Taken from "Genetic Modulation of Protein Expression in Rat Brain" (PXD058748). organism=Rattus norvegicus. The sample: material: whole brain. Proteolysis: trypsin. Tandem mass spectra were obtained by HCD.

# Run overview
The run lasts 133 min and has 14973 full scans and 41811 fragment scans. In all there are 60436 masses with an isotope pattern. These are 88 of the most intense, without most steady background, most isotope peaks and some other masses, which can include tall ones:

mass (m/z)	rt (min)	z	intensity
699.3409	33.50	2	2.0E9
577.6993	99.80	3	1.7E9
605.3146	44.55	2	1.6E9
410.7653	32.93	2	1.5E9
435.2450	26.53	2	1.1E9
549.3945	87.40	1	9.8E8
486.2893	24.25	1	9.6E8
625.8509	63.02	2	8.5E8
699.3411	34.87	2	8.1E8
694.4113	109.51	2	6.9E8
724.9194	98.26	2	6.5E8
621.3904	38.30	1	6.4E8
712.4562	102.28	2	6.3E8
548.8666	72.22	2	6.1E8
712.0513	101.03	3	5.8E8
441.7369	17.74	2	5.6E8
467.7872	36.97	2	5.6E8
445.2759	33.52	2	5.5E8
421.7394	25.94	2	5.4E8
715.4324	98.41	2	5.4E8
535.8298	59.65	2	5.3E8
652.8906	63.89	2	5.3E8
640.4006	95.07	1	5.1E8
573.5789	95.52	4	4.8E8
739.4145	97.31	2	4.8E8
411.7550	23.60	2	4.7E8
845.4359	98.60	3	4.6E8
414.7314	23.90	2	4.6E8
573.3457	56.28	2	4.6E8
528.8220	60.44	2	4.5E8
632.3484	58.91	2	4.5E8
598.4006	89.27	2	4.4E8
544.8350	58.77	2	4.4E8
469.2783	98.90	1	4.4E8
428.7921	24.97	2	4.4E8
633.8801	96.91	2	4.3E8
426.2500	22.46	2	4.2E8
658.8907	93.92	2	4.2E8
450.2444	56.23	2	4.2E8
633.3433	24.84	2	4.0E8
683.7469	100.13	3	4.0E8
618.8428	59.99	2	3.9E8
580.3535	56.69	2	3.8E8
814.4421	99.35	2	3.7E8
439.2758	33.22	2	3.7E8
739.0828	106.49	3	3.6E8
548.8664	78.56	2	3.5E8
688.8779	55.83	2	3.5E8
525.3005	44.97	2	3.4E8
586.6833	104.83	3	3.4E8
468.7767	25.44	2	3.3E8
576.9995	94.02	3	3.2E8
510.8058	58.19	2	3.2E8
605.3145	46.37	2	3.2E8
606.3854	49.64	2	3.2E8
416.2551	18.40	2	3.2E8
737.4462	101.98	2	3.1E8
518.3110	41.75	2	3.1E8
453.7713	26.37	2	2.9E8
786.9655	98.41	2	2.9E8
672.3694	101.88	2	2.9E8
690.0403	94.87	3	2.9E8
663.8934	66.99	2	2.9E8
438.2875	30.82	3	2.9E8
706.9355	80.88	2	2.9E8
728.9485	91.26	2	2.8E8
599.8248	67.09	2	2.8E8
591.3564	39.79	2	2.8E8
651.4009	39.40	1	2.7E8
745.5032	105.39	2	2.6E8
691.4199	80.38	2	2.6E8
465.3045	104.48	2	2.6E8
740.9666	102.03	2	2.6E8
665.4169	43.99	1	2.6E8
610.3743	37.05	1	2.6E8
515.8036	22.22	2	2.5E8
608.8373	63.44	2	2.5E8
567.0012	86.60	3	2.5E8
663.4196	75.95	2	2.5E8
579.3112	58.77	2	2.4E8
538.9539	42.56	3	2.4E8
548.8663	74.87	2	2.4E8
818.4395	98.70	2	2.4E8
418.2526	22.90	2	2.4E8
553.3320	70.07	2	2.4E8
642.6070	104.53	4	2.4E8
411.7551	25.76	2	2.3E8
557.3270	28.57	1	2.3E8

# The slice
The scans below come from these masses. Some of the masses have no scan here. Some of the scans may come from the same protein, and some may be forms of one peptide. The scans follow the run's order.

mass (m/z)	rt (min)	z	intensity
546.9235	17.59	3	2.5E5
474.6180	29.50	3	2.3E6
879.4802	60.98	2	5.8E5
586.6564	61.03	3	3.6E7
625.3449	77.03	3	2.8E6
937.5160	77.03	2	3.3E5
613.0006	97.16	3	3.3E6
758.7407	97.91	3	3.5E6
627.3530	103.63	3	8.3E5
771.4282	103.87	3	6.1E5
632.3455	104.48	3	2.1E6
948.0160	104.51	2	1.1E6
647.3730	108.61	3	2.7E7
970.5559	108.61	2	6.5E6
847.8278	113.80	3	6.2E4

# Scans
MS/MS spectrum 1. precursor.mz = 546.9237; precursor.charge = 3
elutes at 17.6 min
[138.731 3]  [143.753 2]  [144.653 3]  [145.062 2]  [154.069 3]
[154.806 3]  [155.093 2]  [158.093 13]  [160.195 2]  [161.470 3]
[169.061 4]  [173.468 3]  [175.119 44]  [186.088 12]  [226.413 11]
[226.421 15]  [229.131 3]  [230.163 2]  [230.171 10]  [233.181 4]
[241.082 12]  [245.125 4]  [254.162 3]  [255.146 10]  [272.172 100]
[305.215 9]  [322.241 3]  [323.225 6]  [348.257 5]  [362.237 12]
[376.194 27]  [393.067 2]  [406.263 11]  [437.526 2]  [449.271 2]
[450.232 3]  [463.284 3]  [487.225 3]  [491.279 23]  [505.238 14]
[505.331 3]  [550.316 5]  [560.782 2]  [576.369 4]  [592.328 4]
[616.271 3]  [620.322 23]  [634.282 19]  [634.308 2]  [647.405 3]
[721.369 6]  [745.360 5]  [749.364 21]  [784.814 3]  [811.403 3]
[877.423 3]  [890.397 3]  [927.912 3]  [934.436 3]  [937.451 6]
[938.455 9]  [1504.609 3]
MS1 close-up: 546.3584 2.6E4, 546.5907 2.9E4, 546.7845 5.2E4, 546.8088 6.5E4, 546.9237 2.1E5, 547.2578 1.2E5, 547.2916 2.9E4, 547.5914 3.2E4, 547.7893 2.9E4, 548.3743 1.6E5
Labelled peaks:
| m/z | ion |
|---|---|
| 175.119 | y1+ +R |
| 376.194 | y4+ +GGS |
| 505.238 | y5+ +E |
| 634.282 | y6+ +E |
| 890.397 | y9+ +AGQ |
| 362.237 | b1+ +(+304.21)-G |
| 491.279 | b2+ +E |
| 620.322 | b3+ +E |
| 749.364 | b4+ +E |
| 877.423 | b6+ +AG |
| 158.093 | y1-NH3+ |
| 245.125 | y2-NH3+ |
| 487.225 | y5-H2O+ |
| 616.271 | y6-H2O+ |
| 463.284 | a2+ |
| 592.328 | a3+ |
| 721.369 | a4+ |
| 145.062 | GS internal |
| 186.088 | GQ internal |
| 305.215 | tag ion |
Best candidate: (+304.21)-GEEEAGQEEGGSR [high]

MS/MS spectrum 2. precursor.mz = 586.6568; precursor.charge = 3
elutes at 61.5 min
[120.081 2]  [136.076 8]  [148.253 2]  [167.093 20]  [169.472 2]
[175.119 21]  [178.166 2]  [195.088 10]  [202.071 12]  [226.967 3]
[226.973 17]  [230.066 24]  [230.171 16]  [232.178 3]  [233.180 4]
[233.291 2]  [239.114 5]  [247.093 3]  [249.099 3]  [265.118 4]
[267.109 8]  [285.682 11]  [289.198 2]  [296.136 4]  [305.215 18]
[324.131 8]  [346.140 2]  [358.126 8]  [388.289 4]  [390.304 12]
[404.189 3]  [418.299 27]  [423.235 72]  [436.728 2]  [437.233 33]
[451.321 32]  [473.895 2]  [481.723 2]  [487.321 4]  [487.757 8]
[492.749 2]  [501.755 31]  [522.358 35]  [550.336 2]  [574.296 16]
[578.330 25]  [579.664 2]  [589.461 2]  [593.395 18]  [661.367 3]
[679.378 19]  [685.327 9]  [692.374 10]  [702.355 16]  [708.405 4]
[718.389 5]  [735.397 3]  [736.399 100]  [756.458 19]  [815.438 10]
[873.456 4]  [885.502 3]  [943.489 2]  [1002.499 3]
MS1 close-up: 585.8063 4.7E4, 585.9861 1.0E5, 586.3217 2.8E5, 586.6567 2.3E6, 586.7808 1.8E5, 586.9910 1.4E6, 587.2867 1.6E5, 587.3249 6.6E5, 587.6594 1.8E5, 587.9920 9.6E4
Labelled peaks:
| m/z | ion |
|---|---|
| 451.321 | y1+ +K(+304.21) |
| 522.358 | y2+ +A |
| 593.395 | y3+ +A |
| 756.458 | y4+ +Y |
| 885.502 | y5+ +E |
| 418.299 | b1+ +(+304.21)-L |
| 578.330 | b2+ +C(+57.02) |
| 679.378 | b3+ +T |
| 736.399 | b4+ +G |
| 873.456 | b5+ +H |
| 437.233 | b5++ |
| 1002.499 | b6+ +E |
| 501.755 | b6++ |
| 661.367 | b3-H2O+ |
| 718.389 | b4-H2O+ |
| 492.749 | b6-H2O++ |
| 390.304 | a1+ |
| 550.336 | a2+ |
| 708.405 | a4+ |
| 167.093 | GH-CO internal |
| 195.088 | GH internal |
| 239.114 | HE-CO internal |
| 249.099 | HE-H2O internal |
| 267.109 | HE internal |
| 296.136 | TGH internal |
| 324.131 | GHE internal |
| 136.076 | immonium Y |
| 305.215 | tag ion |
Best candidate: (+304.21)-LC(+57.02)TGHEYAAK(+304.21) [high]

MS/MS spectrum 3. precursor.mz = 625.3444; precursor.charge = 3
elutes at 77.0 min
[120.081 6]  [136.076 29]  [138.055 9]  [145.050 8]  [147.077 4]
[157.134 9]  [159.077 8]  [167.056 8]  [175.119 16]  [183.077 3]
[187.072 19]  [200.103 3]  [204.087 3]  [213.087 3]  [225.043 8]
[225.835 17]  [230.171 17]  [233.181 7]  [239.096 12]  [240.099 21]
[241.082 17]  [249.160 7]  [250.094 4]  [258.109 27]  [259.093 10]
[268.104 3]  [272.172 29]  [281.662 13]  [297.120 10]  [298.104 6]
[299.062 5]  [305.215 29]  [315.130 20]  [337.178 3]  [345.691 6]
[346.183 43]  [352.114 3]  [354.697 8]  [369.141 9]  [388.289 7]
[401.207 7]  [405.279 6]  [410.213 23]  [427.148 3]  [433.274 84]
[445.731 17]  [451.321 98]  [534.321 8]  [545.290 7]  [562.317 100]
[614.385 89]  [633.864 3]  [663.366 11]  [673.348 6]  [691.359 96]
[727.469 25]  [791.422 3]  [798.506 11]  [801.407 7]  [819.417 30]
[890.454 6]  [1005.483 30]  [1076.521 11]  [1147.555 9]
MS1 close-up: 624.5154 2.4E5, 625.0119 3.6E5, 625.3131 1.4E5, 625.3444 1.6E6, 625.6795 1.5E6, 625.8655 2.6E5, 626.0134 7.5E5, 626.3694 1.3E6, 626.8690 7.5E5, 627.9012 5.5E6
Labelled peaks:
| m/z | ion |
|---|---|
| 451.321 | y1+ +K(+304.21) |
| 614.385 | y2+ +Y |
| 727.469 | y3+ +L |
| 798.506 | y4+ +A |
| 433.274 | b1+ +(+304.21)-Q |
| 562.317 | b2+ +E |
| 691.359 | b3+ +E |
| 819.417 | b4+ +Q |
| 890.454 | b5+ +A |
| 1005.483 | b6+ +D |
| 1076.521 | b7+ +A |
| 1147.555 | b8+ +A |
| 545.290 | b2-NH3+ |
| 673.348 | b3-H2O+ |
| 801.407 | b4-H2O+ |
| 405.279 | a1+ |
| 534.321 | a2+ |
| 663.366 | a3+ |
| 791.422 | a4+ |
| 159.077 | AD-CO internal |
| 187.072 | AD internal |
| 200.103 | QA internal |
| 240.099 | EQ-H2O internal |
| 241.082 | EE-H2O internal |
| 258.109 | EQ internal |
| 259.093 | EE internal |
| 315.130 | QAD internal |
| 136.076 | immonium Y |
| 305.215 | tag ion |
Best candidate: (+304.21)-QEEQADAALYK(+304.21) [high]

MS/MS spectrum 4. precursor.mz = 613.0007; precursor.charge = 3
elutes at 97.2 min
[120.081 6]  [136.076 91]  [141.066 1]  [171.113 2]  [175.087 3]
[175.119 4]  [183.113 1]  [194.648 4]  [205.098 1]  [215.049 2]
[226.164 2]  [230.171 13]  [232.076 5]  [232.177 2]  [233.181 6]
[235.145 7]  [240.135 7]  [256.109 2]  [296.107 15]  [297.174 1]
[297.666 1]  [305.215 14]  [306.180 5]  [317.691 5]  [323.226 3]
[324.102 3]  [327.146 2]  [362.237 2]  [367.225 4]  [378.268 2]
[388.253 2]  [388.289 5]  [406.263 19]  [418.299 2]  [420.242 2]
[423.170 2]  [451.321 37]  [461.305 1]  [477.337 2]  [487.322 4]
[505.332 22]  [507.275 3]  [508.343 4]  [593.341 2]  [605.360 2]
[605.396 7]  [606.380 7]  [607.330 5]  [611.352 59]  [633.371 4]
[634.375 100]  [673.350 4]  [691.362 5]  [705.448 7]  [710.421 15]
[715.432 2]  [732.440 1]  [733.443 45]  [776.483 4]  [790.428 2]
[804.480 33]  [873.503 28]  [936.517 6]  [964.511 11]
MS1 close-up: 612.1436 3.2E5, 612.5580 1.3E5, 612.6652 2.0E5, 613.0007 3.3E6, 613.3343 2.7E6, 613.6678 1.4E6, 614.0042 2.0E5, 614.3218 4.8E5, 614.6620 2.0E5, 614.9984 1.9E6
Labelled peaks:
| m/z | ion |
|---|---|
| 451.321 | y1+ +K(+304.21) |
| 226.164 | y1++ |
| 611.352 | y2+ +C(+57.02) |
| 306.180 | y2++ |
| 710.421 | y3+ +V |
| 406.263 | b1+ +(+304.21)-T |
| 505.332 | b2+ +V |
| 634.375 | b3+ +E |
| 733.443 | b4+ +V |
| 804.480 | b5+ +A |
| 964.511 | b6+ +C(+57.02) |
| 593.341 | y2-H2O+ |
| 297.666 | y2-NH3++ |
| 487.322 | b2-H2O+ |
| 715.432 | b4-H2O+ |
| 378.268 | a1+ |
| 477.337 | a2+ |
| 606.380 | a3+ |
| 705.448 | a4+ |
| 776.483 | a5+ |
| 936.517 | a6+ |
| 607.330 | precursor-NH3+++ |
| 171.113 | VA internal |
| 232.076 | AC(+57.02) internal |
| 296.107 | C(+57.02)Y-CO internal |
| 324.102 | C(+57.02)Y internal |
| 423.170 | C(+57.02)YV internal |
| 136.076 | immonium Y |
| 305.215 | tag ion |
Best candidate: (+304.21)-TVEVAC(+57.02)YVC(+57.02)K(+304.21) [high]

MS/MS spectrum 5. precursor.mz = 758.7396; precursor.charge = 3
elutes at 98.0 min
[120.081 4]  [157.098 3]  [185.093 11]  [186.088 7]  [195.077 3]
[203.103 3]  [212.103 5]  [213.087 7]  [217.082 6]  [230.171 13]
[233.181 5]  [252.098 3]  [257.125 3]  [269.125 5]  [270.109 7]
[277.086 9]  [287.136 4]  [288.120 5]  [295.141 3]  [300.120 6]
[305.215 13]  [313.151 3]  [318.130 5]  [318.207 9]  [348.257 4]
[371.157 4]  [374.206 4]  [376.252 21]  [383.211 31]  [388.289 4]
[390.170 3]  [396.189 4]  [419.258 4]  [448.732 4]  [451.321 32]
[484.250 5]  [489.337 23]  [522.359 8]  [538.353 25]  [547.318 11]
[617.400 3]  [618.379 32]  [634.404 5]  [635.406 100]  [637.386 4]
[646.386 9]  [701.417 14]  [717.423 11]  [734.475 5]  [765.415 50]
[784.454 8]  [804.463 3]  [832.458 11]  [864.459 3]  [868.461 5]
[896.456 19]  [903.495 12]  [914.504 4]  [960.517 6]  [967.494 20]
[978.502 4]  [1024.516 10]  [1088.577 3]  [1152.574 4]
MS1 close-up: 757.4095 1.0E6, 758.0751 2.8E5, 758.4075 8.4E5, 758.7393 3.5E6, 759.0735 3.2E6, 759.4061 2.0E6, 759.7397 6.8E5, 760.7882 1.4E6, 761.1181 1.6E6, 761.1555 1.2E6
Labelled peaks:
| m/z | ion |
|---|---|
| 451.321 | y1+ +K(+304.21) |
| 538.353 | y2+ +S |
| 635.406 | y3+ +P |
| 318.207 | y3++ |
| 734.475 | y4+ +V |
| 376.252 | b1+ +(+304.21)-A |
| 489.337 | b2+ +L |
| 618.379 | b3+ +E |
| 765.415 | b4+ +M(+15.99) |
| 896.456 | b5+ +M |
| 967.494 | b6+ +A |
| 1024.516 | b7+ +G |
| 1152.574 | b8+ +Q |
| 617.400 | y3-H2O+ |
| 701.417 | b4-CH4SO+ |
| 832.458 | b5-CH4SO+ |
| 903.495 | b6-CH4SO+ |
| 960.517 | b7-CH4SO+ |
| 1088.577 | b8-CH4SO+ |
| 348.257 | a1+ |
| 868.461 | a5+ |
| 157.098 | PS-CO internal |
| 185.093 | PS internal |
| 186.088 | GQ internal |
| 203.103 | TT internal |
| 217.082 | TD internal |
| 257.125 | AGQ internal |
| 269.125 | GQT-H2O internal |
| 270.109 | TDA-H2O internal |
| 277.086 | EM(+15.99) internal |
| 287.136 | GQT internal |
| 288.120 | TDA internal |
| 300.120 | TTD-H2O internal |
| 318.130 | TTD internal |
| 390.170 | LEM(+15.99) internal |
| 305.215 | tag ion |
Best candidate: (+304.21)-ALEM(+15.99)MAGQTTDAVPSK(+304.21) [high]

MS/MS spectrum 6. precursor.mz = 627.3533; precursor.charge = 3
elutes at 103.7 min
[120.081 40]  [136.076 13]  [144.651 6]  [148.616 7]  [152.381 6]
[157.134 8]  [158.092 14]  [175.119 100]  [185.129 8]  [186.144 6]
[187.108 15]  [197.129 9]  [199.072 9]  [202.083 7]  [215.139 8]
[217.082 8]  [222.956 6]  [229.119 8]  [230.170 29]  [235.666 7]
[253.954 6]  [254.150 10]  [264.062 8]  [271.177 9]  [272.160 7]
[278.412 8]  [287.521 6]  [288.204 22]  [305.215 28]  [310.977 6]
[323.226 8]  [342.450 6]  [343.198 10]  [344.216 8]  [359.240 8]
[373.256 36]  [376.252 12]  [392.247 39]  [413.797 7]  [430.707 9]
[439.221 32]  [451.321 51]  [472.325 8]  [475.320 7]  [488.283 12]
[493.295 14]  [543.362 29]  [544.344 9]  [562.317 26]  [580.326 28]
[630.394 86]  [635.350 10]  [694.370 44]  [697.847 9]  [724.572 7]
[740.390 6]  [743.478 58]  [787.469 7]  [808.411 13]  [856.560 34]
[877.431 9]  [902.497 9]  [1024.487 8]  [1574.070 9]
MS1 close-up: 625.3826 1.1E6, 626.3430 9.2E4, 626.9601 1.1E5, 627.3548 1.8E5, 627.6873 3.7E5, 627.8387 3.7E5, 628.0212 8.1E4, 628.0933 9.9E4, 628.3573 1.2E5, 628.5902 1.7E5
Labelled peaks:
| m/z | ion |
|---|---|
| 175.119 | y1+ +R |
| 288.204 | y2+ +L |
| 359.240 | y3+ +A |
| 472.325 | y4+ +L |
| 543.362 | y5+ +A |
| 630.394 | y6+ +S |
| 743.478 | y7+ +L |
| 856.560 | y8+ +L |
| 392.247 | b1+ +(+304.21)-S |
| 493.295 | b2+ +T |
| 580.326 | b3+ +S |
| 694.370 | b4+ +N |
| 808.411 | b5+ +N |
| 1024.487 | b7+ +SE |
| 158.092 | y1-NH3+ |
| 271.177 | y2-NH3+ |
| 562.317 | b3-H2O+ |
| 877.431 | b6-H2O+ |
| 157.134 | AL-CO internal |
| 185.129 | AL internal |
| 199.072 | SE-H2O internal |
| 202.083 | SN internal |
| 217.082 | SE internal |
| 254.150 | LSA-H2O internal |
| 272.160 | LSA internal |
| 343.198 | SALA internal |
| 305.215 | tag ion |
Best candidate: (+304.21)-STSNNSELLSALALR [high]

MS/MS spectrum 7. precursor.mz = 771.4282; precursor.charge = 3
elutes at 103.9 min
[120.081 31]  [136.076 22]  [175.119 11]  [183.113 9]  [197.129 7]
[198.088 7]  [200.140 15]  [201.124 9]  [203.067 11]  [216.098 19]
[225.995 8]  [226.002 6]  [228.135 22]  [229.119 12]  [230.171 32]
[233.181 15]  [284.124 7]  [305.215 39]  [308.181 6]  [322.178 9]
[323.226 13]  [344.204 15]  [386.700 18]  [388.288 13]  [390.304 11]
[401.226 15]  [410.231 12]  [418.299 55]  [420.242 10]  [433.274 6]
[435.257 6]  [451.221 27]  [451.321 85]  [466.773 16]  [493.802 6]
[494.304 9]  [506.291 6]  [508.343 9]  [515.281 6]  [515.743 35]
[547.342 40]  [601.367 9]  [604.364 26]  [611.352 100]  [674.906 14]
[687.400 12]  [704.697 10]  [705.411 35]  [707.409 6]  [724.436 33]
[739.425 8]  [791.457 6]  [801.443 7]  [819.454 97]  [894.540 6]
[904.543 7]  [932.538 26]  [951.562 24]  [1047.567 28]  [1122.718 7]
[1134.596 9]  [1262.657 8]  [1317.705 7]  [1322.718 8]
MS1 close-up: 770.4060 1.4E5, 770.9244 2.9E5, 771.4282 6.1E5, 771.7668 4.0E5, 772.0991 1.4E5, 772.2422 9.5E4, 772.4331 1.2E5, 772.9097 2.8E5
Labelled peaks:
| m/z | ion |
|---|---|
| 451.321 | y1+ +K(+304.21) |
| 611.352 | y2+ +C(+57.02) |
| 724.436 | y3+ +I |
| 894.540 | y5+ +GL |
| 951.562 | y6+ +G |
| 418.299 | b1+ +(+304.21)-L |
| 547.342 | b2+ +E |
| 604.364 | b3+ +G |
| 705.411 | b4+ +T |
| 819.454 | b5+ +N |
| 932.538 | b6+ +L |
| 1047.567 | b7+ +D |
| 1134.596 | b8+ +S |
| 1262.657 | b9+ +Q |
| 707.409 | y3-NH3+ |
| 687.400 | b4-H2O+ |
| 801.443 | b5-H2O+ |
| 390.304 | a1+ |
| 791.457 | a5+ |
| 904.543 | a6+ |
| 198.088 | TN-H2O internal |
| 200.140 | NL-CO internal |
| 201.124 | LD-CO internal |
| 203.067 | DS internal |
| 216.098 | TN internal |
| 228.135 | NL internal |
| 229.119 | LD internal |
| 305.215 | tag ion |
Best candidate: (+304.21)-LEGTNLDSQVGGLIC(+57.02)K(+304.21) [fairly high]

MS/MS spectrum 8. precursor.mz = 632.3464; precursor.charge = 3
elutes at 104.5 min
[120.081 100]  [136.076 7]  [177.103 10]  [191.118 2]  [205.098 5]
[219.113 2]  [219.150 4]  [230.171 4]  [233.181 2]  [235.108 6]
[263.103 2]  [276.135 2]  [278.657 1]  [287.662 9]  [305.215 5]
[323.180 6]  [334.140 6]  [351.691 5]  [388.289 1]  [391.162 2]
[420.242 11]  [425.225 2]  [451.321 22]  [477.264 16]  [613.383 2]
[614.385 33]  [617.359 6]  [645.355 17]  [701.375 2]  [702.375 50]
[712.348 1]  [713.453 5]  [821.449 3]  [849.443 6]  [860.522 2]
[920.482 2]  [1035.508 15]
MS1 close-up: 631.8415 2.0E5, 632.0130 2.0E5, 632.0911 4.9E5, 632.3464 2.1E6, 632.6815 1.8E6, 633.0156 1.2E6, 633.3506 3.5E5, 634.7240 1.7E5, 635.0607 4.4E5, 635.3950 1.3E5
Labelled peaks:
| m/z | ion |
|---|---|
| 451.321 | y1+ +K(+304.21) |
| 614.385 | y2+ +Y |
| 713.453 | y3+ +V |
| 860.522 | y4+ +F |
| 420.242 | b1+ +(+304.21)-D |
| 477.264 | b2+ +G |
| 645.355 | b4+ +PA |
| 702.375 | b5+ +G |
| 849.443 | b6+ +F |
| 920.482 | b7+ +A |
| 1035.508 | b8+ +D |
| 701.375 | y10-NH3++ |
| 617.359 | a4+ |
| 821.449 | a6+ |
| 177.103 | GF-CO internal |
| 191.118 | FA-CO internal |
| 205.098 | GF internal |
| 219.113 | FA internal |
| 235.108 | DF-CO internal |
| 263.103 | DF internal |
| 276.135 | AGF internal |
| 334.140 | FAD internal |
| 391.162 | GFAD internal |
| 120.081 | immonium F |
| 136.076 | immonium Y |
| 305.215 | tag ion |
Best candidate: (+304.21)-DGPAGFADFVYK(+304.21) [high]

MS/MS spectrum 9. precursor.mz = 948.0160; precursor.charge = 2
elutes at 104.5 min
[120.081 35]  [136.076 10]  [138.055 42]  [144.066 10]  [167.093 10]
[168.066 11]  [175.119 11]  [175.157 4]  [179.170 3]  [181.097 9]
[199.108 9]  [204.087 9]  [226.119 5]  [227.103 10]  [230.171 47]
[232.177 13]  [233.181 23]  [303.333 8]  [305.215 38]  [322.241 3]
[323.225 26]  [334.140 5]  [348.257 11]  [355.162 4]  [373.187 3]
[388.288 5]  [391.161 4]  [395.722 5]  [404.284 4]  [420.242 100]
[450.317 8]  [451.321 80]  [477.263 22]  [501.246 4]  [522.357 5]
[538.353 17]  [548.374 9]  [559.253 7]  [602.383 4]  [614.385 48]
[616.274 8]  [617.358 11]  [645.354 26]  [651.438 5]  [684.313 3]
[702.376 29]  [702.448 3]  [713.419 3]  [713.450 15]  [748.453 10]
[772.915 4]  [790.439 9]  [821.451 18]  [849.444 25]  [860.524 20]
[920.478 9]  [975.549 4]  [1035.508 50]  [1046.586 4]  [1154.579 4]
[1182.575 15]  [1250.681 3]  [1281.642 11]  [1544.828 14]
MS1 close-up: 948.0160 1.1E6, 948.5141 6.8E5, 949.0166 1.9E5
The same neutral mass as scan 8, at another charge and at about the same time. The peaks in common include scan 8's b5+, b6+, b7+, b8+, y1+, y2+, y3+ and y4+.
Labelled peaks:
| m/z | ion |
|---|---|
| 451.321 | y1+ +K(+304.21) |
| 614.385 | y2+ +Y |
| 713.450 | y3+ +V |
| 860.524 | y4+ +F |
| 975.549 | y5+ +D |
| 1046.586 | y6+ +A |
| 1250.681 | y8+ +GF |
| 420.242 | b1+ +(+304.21)-D |
| 477.263 | b2+ +G |
| 645.354 | b4+ +PA |
| 702.376 | b5+ +G |
| 849.444 | b6+ +F |
| 920.478 | b7+ +A |
| 1035.508 | b8+ +D |
| 1182.575 | b9+ +F |
| 1281.642 | b10+ +V |
| 617.358 | a4+ |
| 821.451 | a6+ |
| 1154.579 | a9+ |
| 226.119 | GPA internal |
| 334.140 | FAD internal |
| 373.187 | PAGF internal |
| 391.161 | GFAD internal |
| 559.253 | PAGFAD internal |
| 120.081 | immonium F |
| 136.076 | immonium Y |
| 305.215 | tag ion |
Best candidate: (+304.21)-DGPAGFADFVYK(+304.21) [high]

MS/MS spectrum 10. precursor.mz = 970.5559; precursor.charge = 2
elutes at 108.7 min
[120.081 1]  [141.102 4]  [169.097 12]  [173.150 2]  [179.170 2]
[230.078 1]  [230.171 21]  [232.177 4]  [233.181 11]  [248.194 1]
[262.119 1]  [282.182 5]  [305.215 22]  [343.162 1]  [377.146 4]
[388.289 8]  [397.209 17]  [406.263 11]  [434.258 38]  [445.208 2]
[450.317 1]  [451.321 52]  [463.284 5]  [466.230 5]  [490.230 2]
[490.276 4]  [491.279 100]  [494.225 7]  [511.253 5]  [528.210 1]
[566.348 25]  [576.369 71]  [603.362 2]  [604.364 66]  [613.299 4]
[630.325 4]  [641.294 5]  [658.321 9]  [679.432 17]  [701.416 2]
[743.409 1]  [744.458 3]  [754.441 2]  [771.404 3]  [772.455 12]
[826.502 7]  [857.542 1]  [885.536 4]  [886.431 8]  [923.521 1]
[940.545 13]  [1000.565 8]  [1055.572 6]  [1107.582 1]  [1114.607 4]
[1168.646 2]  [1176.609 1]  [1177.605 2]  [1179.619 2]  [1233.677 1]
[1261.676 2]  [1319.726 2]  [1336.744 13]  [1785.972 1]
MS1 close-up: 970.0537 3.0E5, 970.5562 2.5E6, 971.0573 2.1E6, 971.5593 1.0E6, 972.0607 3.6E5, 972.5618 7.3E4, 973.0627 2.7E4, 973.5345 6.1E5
Labelled peaks:
| m/z | ion |
|---|---|
| 451.321 | y1+ +K(+304.21) |
| 566.348 | y2+ +D |
| 679.432 | y3+ +L |
| 826.502 | y4+ +F |
| 940.545 | y5+ +N |
| 1055.572 | y6+ +D |
| 1168.646 | y7+ +L |
| 1336.744 | y9+ +PA |
| 434.258 | b1+ +(+304.21)-E |
| 491.279 | b2+ +G |
| 604.364 | b3+ +I |
| 701.416 | b4+ +P |
| 772.455 | b5+ +A |
| 885.536 | b6+ +L |
| 1000.565 | b7+ +D |
| 1114.607 | b8+ +N |
| 1261.676 | b9+ +F |
| 923.521 | y5-NH3+ |
| 1319.726 | y9-NH3+ |
| 754.441 | b5-H2O+ |
| 406.263 | a1+ |
| 463.284 | a2+ |
| 576.369 | a3+ |
| 744.458 | a5+ |
| 857.542 | a6+ |
| 1233.677 | a9+ |
| 141.102 | PA-CO internal |
| 169.097 | PA internal |
| 230.078 | DN internal |
| 262.119 | NF internal |
| 282.182 | IPA internal |
| 343.162 | LDN internal |
| 377.146 | DNF internal |
| 397.209 | PALD internal |
| 490.230 | LDNF internal |
| 511.253 | PALDN internal |
| 658.321 | PALDNF internal |
| 120.081 | immonium F |
| 305.215 | tag ion |
Best candidate: (+304.21)-EGIPALDNFLDK(+304.21) [high]

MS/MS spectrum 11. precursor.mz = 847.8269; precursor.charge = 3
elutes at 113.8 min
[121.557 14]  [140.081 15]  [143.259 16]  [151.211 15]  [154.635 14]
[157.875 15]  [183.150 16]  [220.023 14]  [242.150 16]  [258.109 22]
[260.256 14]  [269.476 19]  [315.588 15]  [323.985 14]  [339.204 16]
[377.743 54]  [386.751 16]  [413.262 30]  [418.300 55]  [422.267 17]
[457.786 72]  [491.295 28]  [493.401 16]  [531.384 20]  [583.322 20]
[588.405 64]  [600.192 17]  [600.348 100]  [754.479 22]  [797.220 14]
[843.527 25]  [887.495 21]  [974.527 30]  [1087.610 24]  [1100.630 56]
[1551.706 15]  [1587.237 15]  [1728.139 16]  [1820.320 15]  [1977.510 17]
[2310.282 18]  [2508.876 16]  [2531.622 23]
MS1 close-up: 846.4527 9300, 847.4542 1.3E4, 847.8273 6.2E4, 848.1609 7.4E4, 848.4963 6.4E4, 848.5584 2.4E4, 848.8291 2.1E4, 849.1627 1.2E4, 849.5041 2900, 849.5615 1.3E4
Labelled peaks:
| m/z | ion |
|---|---|
| 600.348 | y5+ |
| 887.495 | y8+ +SSL |
| 974.527 | y9+ +S |
| 1087.610 | y10+ +L |
| 418.300 | b1+ +(+304.21)-L |
| 531.384 | b2+ +L |
| 588.405 | b3+ +G |
| 843.527 | b6+ +PSA |
| 1100.630 | b9+ +AAD |
| 583.322 | y5-NH3+ |
| 754.479 | b5-H2O+ |
| 242.150 | LQ internal |
| 258.109 | AAD internal |
| 339.204 | PLQ internal |
Best candidate: (+304.21)-LLGPSAAADILQLSSSLPLQSR [fairly high]

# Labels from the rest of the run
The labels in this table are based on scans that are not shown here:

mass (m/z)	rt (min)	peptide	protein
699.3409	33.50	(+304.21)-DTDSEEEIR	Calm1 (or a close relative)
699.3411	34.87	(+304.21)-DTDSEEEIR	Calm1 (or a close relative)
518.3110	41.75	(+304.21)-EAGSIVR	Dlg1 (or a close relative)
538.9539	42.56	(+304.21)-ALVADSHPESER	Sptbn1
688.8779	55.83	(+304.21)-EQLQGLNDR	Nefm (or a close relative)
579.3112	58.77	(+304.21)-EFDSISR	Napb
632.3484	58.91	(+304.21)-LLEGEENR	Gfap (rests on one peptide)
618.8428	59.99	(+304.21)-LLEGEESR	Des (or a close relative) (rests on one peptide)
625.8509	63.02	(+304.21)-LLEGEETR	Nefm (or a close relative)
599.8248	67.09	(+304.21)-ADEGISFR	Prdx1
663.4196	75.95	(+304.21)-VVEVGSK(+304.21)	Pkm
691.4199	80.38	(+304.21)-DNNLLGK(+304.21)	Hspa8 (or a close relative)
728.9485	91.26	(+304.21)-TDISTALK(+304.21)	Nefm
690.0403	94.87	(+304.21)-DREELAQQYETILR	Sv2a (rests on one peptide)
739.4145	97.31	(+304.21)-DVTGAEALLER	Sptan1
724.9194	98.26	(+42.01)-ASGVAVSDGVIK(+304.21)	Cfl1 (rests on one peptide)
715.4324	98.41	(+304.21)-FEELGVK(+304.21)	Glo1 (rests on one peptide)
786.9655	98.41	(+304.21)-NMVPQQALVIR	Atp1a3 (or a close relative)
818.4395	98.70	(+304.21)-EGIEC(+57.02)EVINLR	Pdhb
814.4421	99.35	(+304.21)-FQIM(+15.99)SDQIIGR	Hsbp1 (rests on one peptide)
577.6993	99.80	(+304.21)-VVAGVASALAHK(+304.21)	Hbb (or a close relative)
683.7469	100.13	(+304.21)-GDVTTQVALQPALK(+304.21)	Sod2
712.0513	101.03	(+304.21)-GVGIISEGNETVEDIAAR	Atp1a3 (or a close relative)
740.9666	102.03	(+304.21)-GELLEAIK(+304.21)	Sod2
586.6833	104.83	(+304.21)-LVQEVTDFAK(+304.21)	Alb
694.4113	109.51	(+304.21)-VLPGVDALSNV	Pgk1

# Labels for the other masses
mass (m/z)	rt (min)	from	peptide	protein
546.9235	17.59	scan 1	(+304.21)-GEEEAGQEEGGSR	Huwe1
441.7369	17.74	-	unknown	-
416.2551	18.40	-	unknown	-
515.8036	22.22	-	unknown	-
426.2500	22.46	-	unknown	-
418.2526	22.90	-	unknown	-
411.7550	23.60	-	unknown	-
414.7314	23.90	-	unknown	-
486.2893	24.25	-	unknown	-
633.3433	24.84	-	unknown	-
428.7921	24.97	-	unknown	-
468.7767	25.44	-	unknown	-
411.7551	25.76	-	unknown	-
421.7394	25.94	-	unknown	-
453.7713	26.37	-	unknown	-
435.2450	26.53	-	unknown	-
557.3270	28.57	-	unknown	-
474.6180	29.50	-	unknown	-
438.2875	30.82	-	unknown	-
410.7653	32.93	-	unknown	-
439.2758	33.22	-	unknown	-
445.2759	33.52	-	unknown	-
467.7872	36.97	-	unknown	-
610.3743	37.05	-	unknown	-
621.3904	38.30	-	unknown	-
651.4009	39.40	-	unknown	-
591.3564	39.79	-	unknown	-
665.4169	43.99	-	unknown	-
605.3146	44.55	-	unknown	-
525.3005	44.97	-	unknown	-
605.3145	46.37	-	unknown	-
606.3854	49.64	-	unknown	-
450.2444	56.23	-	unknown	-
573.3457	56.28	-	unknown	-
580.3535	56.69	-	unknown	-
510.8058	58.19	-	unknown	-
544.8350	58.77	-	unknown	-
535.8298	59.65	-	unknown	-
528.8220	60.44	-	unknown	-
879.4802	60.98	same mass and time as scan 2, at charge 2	(+304.21)-LC(+57.02)TGHEYAAK(+304.21)	Camk2b
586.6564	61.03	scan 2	(+304.21)-LC(+57.02)TGHEYAAK(+304.21)	Camk2b
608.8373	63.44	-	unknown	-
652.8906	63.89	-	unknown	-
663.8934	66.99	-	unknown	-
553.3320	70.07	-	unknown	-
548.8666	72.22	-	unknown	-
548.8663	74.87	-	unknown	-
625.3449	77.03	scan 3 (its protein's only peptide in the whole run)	(+304.21)-QEEQADAALYK(+304.21)	Kit (rests on one peptide)
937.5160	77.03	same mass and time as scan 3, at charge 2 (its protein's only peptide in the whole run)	(+304.21)-QEEQADAALYK(+304.21)	Kit (rests on one peptide)
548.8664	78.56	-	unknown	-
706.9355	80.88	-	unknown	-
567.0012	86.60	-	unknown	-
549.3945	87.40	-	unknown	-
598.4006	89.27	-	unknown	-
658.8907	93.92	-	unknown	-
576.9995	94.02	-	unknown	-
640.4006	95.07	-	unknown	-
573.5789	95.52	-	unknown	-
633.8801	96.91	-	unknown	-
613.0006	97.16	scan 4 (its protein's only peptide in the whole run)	(+304.21)-TVEVAC(+57.02)YVC(+57.02)K(+304.21)	Map2k4 (rests on one peptide)
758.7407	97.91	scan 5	(+304.21)-ALEM(+15.99)MAGQTTDAVPSK(+304.21)	Map4
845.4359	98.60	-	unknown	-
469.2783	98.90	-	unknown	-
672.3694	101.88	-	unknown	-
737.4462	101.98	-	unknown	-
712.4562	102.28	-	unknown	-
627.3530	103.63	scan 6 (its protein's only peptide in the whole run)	(+304.21)-STSNNSELLSALALR	Tmem143 (rests on one peptide)
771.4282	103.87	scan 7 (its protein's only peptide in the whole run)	(+304.21)-LEGTNLDSQVGGLIC(+57.02)K(+304.21)	Dhx38 (rests on one peptide)
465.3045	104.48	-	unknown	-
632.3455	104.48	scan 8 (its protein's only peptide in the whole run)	(+304.21)-DGPAGFADFVYK(+304.21)	Xpot (rests on one peptide)
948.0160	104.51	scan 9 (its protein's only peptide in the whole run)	(+304.21)-DGPAGFADFVYK(+304.21)	Xpot (rests on one peptide)
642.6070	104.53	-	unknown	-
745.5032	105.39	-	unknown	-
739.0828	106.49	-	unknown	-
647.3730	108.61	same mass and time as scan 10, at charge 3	(+304.21)-EGIPALDNFLDK(+304.21)	Eef2
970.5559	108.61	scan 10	(+304.21)-EGIPALDNFLDK(+304.21)	Eef2
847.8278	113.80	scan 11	(+304.21)-LLGPSAAADILQLSSSLPLQSR	Huwe1

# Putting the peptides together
- Scans 1 and 11: 2 peptides of E3 ubiquitin-protein ligase HUWE1 (Huwe1, P51593). These scans cover residues 1376-1388 and 2657-2678 of its 4454 residues.